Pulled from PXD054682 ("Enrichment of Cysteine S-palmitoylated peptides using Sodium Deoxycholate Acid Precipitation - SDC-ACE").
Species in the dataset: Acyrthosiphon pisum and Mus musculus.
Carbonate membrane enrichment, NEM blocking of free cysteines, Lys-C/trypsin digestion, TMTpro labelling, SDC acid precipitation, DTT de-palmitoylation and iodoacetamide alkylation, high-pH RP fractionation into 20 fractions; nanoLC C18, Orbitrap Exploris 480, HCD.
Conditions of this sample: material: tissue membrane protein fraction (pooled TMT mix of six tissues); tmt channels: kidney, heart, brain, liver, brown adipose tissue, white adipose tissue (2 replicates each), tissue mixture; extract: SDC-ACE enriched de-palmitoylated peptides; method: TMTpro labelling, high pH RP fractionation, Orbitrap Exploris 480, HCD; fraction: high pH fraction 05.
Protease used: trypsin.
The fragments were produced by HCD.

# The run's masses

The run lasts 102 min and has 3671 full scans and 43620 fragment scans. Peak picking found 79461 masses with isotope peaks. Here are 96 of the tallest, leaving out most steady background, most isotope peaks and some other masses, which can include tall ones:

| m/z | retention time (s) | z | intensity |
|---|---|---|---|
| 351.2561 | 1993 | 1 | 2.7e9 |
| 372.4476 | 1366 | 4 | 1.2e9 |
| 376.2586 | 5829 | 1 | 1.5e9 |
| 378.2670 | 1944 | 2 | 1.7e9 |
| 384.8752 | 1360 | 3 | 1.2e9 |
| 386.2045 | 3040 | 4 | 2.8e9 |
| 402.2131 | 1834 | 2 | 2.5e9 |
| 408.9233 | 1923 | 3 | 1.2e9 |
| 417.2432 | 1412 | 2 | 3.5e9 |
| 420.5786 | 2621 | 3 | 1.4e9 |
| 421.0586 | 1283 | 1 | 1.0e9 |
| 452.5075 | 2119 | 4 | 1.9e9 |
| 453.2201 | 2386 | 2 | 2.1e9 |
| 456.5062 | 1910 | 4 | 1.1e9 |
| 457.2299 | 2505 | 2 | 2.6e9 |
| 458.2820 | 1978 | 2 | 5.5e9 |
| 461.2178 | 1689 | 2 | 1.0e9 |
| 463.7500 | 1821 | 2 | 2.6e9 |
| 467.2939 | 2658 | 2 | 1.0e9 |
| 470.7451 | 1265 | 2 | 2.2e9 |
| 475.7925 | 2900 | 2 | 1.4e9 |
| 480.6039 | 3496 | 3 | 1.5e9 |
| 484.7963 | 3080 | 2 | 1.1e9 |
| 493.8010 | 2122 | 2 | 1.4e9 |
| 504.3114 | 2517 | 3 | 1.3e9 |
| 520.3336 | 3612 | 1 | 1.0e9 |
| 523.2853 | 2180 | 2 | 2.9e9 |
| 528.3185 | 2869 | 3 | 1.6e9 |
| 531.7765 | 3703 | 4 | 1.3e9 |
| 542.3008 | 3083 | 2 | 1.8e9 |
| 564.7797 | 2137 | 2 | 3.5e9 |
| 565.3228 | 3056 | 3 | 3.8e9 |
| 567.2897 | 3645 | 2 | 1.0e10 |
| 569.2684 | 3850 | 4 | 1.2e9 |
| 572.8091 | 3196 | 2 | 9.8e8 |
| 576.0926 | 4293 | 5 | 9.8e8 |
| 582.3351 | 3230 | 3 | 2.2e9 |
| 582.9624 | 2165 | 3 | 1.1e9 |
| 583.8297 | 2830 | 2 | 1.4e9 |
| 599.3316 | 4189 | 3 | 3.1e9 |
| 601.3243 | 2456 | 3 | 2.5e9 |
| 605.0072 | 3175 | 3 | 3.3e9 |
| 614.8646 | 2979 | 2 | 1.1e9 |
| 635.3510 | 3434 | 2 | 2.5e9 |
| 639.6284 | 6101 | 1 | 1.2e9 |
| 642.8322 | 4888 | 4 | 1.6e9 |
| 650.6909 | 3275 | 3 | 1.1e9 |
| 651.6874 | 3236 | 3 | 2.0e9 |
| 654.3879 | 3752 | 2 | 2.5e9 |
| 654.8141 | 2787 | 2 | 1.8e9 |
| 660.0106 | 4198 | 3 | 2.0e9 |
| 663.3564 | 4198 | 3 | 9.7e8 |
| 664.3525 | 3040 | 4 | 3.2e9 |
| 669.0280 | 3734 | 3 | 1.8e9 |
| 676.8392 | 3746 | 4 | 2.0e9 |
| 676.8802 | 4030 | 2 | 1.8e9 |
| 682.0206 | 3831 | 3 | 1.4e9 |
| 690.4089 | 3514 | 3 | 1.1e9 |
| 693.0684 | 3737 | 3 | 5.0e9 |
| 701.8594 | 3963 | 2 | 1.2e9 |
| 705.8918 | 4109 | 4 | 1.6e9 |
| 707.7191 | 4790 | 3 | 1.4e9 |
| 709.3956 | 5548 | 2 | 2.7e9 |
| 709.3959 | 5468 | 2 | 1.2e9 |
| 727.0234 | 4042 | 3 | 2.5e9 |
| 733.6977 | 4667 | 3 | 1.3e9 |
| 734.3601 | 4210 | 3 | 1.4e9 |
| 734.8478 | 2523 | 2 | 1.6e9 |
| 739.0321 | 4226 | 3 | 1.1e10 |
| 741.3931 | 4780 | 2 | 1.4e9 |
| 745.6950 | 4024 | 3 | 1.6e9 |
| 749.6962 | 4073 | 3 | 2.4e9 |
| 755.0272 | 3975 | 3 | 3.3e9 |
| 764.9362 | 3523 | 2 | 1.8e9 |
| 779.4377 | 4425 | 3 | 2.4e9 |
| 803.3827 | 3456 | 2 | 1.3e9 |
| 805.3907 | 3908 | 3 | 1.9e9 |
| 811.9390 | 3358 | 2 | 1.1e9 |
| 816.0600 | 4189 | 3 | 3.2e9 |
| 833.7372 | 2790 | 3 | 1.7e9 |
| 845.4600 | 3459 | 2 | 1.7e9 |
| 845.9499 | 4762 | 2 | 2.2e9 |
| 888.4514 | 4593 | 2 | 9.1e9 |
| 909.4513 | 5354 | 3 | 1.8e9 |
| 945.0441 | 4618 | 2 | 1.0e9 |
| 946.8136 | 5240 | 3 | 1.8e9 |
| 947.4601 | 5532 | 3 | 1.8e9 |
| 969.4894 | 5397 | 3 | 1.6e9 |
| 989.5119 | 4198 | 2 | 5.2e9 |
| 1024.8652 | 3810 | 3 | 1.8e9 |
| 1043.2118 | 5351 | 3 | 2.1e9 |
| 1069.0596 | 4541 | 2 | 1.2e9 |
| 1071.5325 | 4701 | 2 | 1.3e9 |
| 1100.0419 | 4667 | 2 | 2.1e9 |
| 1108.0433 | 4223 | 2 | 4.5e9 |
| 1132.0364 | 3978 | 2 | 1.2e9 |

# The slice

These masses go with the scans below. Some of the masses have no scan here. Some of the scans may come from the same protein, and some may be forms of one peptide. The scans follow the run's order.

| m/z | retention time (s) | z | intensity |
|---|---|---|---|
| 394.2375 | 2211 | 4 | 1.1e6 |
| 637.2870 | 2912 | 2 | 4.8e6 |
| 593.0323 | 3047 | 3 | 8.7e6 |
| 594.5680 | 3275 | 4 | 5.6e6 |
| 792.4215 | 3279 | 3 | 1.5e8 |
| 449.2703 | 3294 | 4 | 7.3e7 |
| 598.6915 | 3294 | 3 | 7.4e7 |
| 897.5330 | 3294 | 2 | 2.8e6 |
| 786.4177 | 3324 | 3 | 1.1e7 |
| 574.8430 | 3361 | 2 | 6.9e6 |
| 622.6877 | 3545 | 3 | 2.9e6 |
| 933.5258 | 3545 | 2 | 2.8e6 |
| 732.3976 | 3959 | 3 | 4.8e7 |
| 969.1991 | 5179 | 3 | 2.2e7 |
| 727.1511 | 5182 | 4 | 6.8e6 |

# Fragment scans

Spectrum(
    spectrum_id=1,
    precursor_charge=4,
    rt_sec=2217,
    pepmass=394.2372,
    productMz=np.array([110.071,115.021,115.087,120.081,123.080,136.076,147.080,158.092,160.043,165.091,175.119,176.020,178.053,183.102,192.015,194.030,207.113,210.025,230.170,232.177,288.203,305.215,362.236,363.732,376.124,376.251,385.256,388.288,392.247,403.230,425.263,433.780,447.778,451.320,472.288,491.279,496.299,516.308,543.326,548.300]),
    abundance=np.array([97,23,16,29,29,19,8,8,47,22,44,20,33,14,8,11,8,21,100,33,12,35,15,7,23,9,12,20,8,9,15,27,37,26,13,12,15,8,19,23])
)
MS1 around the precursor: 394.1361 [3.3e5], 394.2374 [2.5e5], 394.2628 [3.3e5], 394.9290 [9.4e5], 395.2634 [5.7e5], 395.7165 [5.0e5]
Peptide candidates:
1. (+304.21)-RPPAPAHASPIR 0.99
Peak identities: 110.07: imm(H); 158.09: y_1-17; 175.12: y_1; 288.20: y_2; 305.22: whole tag; 363.73: b_4(2+); 385.26: y_3; 447.78: b_6(2+); 472.29: y_4; 516.31: b_7(2+); 543.33: y_5

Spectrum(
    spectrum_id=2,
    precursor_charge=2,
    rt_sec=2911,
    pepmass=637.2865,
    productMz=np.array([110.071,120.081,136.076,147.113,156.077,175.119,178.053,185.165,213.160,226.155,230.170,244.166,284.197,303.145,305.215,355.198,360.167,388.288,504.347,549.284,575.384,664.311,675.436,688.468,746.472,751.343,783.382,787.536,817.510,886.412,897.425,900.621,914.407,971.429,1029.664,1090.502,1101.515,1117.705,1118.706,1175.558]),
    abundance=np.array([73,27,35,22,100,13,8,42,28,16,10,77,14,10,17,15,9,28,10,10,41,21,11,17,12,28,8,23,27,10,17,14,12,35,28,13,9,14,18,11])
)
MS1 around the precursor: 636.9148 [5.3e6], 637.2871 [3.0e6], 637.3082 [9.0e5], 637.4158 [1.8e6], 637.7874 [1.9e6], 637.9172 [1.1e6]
Peptide candidates:
1. (+304.21)-EDDSYGFH 0.99
Peak identities: 110.07: imm(H); 120.08: imm(F); 136.08: imm(Y); 156.08: y_1; 303.15: y_2; 305.22: whole tag; 360.17: y_3; 549.28: b_2; 664.31: b_3; 751.34: b_4; 886.41: a_5; 914.41: b_5; 971.43: b_6

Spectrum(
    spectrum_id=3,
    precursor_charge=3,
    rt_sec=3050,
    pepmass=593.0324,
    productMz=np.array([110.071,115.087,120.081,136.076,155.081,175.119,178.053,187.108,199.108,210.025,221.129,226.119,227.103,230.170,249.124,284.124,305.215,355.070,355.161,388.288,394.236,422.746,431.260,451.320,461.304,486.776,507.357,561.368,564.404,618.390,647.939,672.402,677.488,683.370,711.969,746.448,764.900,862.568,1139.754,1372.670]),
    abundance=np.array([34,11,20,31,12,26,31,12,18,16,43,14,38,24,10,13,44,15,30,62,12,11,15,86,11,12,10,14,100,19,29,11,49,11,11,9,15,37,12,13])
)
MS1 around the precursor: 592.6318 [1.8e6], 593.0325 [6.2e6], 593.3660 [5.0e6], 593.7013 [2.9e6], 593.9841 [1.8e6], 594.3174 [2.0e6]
Peptide candidates:
1. AGPEQK(+304.21)GQIIK(+304.21) 0.99
Peak identities: 226.12: b_3; 284.12: int. GPE; 305.22: whole tag; 355.16: b_4; 451.32: y_1; 486.78: b_7(2+); 564.40: y_2; 618.39: int. QK(+304.21)G; 647.94: y_6(2+); 677.49: y_3; 711.97: y_7(2+); 746.45: int. QK(+304.21)GQ; 862.57: y_5

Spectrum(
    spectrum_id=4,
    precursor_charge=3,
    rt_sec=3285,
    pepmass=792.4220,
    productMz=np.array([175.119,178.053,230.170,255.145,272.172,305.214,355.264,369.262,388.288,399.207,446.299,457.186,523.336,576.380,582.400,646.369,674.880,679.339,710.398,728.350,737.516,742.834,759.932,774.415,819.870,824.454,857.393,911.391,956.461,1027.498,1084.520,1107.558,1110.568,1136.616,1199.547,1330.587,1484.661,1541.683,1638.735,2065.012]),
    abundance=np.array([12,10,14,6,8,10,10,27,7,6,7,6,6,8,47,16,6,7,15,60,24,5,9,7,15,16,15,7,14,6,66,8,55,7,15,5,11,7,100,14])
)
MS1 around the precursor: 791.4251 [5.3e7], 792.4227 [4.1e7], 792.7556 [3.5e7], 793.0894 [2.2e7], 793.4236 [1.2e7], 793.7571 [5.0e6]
Peptide candidates:
1. (+304.21)-K(+304.21)PGPGMN(+0.98)GAVEPC(+57.02)AQPR 0.99
Peak identities: 175.12: y_1; 255.15: y_2-17; 272.17: y_2; 305.21: whole tag; 369.26: b_1(2+); 446.30: b_3(2+); 457.19: int. PC(+57.02)AQ; 523.34: b_5(2+); 646.37: b_7(2+); 674.88: b_8(2+); 710.40: b_9(2+); 728.35: y_6; 737.52: b_1; 742.83: y_14(2+); 759.93: b_10(2+); 819.87: y_16(2+); 824.45: b_11(2+); 857.39: y_7; 956.46: y_8; 1027.50: y_9; 1084.52: y_10; 1199.55: y_11; 1330.59: y_12; 1484.66: y_14; 1541.68: y_15; 1638.74: y_16

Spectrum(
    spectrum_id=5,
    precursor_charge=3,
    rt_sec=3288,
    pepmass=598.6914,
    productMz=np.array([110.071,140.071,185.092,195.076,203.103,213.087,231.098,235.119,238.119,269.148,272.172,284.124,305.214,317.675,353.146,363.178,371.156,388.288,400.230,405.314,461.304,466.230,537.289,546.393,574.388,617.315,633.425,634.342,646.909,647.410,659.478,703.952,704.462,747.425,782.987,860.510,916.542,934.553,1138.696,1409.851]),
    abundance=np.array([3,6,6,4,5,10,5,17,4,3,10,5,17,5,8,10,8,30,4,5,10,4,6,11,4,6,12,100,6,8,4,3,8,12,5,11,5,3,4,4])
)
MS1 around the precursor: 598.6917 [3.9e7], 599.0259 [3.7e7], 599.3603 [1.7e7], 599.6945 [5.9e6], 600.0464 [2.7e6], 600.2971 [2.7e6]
Peptide candidates:
1. ETASLK(+304.21)LLPHQPR 0.99
Peak identities: 110.07: imm(H); 203.10: a_2; 213.09: b_2-18; 231.10: b_2; 235.12: int. PH; 269.15: y_4(2+); 272.17: y_2; 284.12: b_3-18; 305.21: whole tag; 317.68: y_5(2+); 363.18: int. PHQ; 371.16: b_4-18; 400.23: y_3; 537.29: y_4; 546.39: int. LK(+304.21); 617.32: y_5-17; 633.43: int. SLK(+304.21); 634.34: y_5; 646.91: y_8(2+); 647.41: y_8(2+) 13C; 659.48: int. LK(+304.21)L; 704.46: int. ASLK(+304.21); 747.43: y_6; 860.51: y_7; 916.54: b_6-18; 934.55: b_6

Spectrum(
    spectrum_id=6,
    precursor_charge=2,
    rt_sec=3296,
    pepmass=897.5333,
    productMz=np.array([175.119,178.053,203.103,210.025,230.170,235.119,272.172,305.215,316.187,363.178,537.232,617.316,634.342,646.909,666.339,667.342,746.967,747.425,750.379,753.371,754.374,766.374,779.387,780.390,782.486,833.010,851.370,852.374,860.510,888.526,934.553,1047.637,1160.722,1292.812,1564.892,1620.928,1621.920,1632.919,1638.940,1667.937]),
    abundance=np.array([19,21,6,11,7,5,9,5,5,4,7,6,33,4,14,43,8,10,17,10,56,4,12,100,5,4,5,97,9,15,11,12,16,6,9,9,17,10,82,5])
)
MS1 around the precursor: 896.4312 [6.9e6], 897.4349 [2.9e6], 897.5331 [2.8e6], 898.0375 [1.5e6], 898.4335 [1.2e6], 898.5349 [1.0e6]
The same neutral mass as scan 5, in a different charge state and at about the same time. The peaks in common include that scan's b_6, y_2, y_5, y_6, y_7 and y_8(2+).
Peptide candidates:
1. ETASLK(+304.21)LLPHQPR 0.99
Peak identities: 175.12: y_1; 203.10: a_2; 272.17: y_2; 305.22: whole tag; 363.18: int. PHQ; 617.32: y_5-17; 634.34: y_5; 646.91: y_8(2+); 746.97: y_10(2+); 747.43: y_6; 782.49: y_11(2+); 833.01: y_12(2+); 860.51: y_7; 888.53: prec-18(2+); 934.55: b_6; 1047.64: b_7; 1160.72: b_8; 1292.81: y_8

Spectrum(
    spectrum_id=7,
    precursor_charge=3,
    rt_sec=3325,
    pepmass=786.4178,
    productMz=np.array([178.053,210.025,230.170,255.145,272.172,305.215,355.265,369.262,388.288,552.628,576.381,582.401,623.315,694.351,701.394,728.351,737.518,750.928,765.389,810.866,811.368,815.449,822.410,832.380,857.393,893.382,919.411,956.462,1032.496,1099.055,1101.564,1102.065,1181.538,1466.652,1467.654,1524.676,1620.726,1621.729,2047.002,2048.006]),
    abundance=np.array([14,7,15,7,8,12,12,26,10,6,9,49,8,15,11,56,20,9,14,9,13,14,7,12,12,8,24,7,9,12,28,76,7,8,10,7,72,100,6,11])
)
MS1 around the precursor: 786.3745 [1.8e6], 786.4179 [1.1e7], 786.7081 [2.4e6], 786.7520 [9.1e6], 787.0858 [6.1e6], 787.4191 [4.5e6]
Peptide candidates:
1. (+304.21)-K(+304.21)PGPGMN(-17.03)GAVEPC(+57.02)AQPR 0.35
2. other 0.65
Peak identities: 255.15: y_2-17; 272.17: y_2; 305.22: whole tag; 369.26: b_1(2+); 701.39: b_9(2+); 728.35: y_6; 737.52: b_1; 750.93: b_10(2+); 810.87: y_16(2+); 811.37: y_16(2+) 13C; 815.45: b_11(2+); 857.39: y_7; 956.46: y_8; 1181.54: y_11; 1466.65: y_14; 1467.65: y_14 13C; 1620.73: y_16; 1621.73: y_16 13C

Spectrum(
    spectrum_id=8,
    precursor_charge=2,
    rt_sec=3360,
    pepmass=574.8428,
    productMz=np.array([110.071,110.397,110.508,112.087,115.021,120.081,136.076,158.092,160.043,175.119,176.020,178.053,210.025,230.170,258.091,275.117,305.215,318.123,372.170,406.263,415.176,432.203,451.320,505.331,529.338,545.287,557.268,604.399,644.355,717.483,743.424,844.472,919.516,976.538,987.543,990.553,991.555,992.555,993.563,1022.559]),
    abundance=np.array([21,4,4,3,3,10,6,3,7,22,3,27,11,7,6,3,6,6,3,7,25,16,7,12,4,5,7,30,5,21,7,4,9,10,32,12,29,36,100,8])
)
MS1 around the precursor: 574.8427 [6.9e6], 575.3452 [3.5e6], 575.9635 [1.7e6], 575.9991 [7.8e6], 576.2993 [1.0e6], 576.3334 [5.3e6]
Peptide candidates:
1. (+304.21)-TVVIPC(+57.02)R 0.99
Peak identities: 112.09: imm(R-17); 158.09: y_1-17; 175.12: y_1; 305.22: whole tag; 318.12: y_2-17; 406.26: b_1; 415.18: y_3-17; 432.20: y_3; 505.33: b_2; 545.29: y_4; 604.40: b_3; 644.36: y_5; 717.48: b_4; 743.42: y_6

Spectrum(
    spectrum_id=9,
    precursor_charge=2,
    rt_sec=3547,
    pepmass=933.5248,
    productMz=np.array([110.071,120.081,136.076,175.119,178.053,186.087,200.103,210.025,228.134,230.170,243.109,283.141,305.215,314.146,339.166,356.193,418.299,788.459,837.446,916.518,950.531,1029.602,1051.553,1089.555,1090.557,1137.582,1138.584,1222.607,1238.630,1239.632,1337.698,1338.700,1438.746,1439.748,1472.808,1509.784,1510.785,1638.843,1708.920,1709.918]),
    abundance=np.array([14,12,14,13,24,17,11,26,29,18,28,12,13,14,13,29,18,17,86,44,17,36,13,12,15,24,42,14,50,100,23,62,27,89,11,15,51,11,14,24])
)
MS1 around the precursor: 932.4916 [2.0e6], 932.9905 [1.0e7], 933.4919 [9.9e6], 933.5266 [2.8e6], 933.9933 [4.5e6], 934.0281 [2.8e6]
Peptide candidates:
1. (+304.21)-LNQQQLPEC(+57.02)K(+304.21) 0.90
Peak identities: 305.22: whole tag; 418.30: b_1; 788.46: b_4; 837.45: y_4; 916.52: b_5; 950.53: y_5; 1029.60: b_6

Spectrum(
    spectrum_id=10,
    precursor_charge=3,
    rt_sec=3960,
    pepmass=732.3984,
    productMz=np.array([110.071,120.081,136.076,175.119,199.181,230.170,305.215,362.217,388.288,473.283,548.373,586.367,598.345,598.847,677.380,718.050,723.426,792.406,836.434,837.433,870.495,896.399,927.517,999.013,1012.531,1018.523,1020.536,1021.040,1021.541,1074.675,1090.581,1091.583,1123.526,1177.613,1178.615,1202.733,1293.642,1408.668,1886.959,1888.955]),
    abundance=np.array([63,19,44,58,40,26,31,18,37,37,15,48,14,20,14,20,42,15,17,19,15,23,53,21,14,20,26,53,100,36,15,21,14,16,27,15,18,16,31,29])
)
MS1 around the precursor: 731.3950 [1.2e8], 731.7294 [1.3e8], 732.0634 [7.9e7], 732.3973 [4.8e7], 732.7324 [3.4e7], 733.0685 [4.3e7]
Peptide candidates:
1. LLK(+304.21)EDDSYGFHLNAIR 0.99
Peak identities: 110.07: imm(H); 120.08: imm(F); 136.08: imm(Y); 175.12: y_1; 199.18: a_2; 305.22: whole tag; 362.22: y_6(2+); 473.28: y_4; 586.37: y_5; 677.38: int. K(+304.21)ED; 723.43: y_6; 792.41: int. K(+304.21)EDD; 870.50: y_7; 927.52: y_8; 1090.58: y_9; 1177.61: y_10

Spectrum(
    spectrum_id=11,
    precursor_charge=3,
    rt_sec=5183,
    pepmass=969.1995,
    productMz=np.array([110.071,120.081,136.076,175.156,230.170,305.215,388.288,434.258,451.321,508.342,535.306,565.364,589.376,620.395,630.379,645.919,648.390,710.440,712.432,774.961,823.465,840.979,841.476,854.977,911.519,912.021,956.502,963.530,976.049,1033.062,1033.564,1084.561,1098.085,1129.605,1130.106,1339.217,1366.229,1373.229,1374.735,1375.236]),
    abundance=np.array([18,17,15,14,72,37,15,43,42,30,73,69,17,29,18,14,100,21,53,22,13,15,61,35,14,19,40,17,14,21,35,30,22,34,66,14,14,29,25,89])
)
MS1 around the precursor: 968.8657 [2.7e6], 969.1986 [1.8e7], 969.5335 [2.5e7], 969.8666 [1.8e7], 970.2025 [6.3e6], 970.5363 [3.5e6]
Peptide candidates:
1. (+304.21)-ETIPK(+304.21)LEEC(+57.02)IQDEFGGK(+304.21) 0.99
Peak identities: 120.08: imm(F); 305.22: whole tag; 434.26: b_1; 451.32: y_1; 508.34: y_2; 535.31: b_2; 565.36: y_3; 589.38: b_5(2+); 620.40: a_3; 630.38: b_3-18; 645.92: b_6(2+); 648.39: b_3; 710.44: b_7(2+); 712.43: y_4; 774.96: b_8(2+); 823.47: y_5-18; 841.48: y_5; 854.98: b_9(2+); 911.52: b_10(2+); 912.02: b_10(2+) 13C; 956.50: y_6; 963.53: prec-17(3+); 1033.06: b_12(2+); 1033.56: b_12(2+) 13C; 1084.56: y_7; 1129.61: y_14(2+); 1130.11: y_14(2+) 13C

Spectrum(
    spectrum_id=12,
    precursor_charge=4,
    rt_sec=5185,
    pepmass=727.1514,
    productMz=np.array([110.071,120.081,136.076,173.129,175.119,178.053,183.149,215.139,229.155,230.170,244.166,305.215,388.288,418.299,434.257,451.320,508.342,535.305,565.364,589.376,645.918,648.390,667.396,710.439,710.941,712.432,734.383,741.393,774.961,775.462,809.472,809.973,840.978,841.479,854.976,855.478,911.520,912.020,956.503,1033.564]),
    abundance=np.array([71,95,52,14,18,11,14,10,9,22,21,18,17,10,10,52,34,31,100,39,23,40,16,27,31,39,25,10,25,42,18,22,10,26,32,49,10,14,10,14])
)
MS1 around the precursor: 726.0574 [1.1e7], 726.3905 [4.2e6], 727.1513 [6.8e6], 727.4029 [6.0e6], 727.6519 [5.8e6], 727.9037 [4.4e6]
Same neutral mass as scan 11, at another charge and at about the same time. The peaks in common include that scan's b_9(2+), b_10(2+), y_1, y_2, y_3, y_4, y_5 and y_6.
Peptide candidates:
1. (+304.21)-ETIPK(+304.21)LEEC(+57.02)IQDEFGGK(+304.21) 0.99
Peak identities: 120.08: imm(F); 215.14: int. TI; 305.22: whole tag; 434.26: b_1; 451.32: y_1; 508.34: y_2; 535.31: b_2; 565.36: y_3; 589.38: b_5(2+); 645.92: b_6(2+); 648.39: b_3; 710.44: b_7(2+); 710.94: b_7(2+) 13C; 712.43: y_4; 774.96: b_8(2+); 775.46: b_8(2+) 13C; 841.48: y_5; 854.98: b_9(2+); 855.48: b_9(2+) 13C; 911.52: b_10(2+); 912.02: b_10(2+) 13C; 956.50: y_6

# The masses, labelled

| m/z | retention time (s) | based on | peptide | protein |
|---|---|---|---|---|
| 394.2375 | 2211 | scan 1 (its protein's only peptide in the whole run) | (+304.21)-RPPAPAHASPIR | Nes (rests on one peptide) |
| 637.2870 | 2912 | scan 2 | (+304.21)-EDDSYGFH | Pdzk1 |
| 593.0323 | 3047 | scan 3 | AGPEQK(+304.21)GQIIK(+304.21) | Pdzk1 |
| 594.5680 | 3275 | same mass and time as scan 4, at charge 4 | (+304.21)-K(+304.21)PGPGMN(+0.98)GAVEPC(+57.02)AQPR | Pdzk1 |
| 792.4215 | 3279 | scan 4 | (+304.21)-K(+304.21)PGPGMN(+0.98)GAVEPC(+57.02)AQPR | Pdzk1 |
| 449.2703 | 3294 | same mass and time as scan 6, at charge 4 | ETASLK(+304.21)LLPHQPR | Pdzk1 |
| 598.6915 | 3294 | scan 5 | ETASLK(+304.21)LLPHQPR | Pdzk1 |
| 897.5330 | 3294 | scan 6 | ETASLK(+304.21)LLPHQPR | Pdzk1 |
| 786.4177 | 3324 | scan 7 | (+304.21)-K(+304.21)PGPGMN(-17.03)GAVEPC(+57.02)AQPR (only a guess) | Pdzk1, if the peptide is right |
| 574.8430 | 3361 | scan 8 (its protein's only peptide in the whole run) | (+304.21)-TVVIPC(+57.02)R | Kdr (rests on one peptide) |
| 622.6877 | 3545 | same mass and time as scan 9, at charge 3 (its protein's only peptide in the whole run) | (+304.21)-LNQQQLPEC(+57.02)K(+304.21) | Spout1 (rests on one peptide) |
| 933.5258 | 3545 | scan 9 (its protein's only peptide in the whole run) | (+304.21)-LNQQQLPEC(+57.02)K(+304.21) | Spout1 (rests on one peptide) |
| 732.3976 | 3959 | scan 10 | LLK(+304.21)EDDSYGFHLNAIR | Pdzk1 |
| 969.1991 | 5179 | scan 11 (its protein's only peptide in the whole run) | (+304.21)-ETIPK(+304.21)LEEC(+57.02)IQDEFGGK(+304.21) | Rmdn2 (rests on one peptide) |
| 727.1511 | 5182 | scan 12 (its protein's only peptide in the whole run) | (+304.21)-ETIPK(+304.21)LEEC(+57.02)IQDEFGGK(+304.21) | Rmdn2 (rests on one peptide) |

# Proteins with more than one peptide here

- Scans 2, 3, 4, 5, 6 and 10: 5 peptides of Na(+)/H(+) exchange regulatory cofactor NHE-RF3 (Pdzk1, Q9JIL4). These scans cover residues 118-134, 230-242, 259-269 and 381-396 of its 519 residues. Scan 7 may belong here too.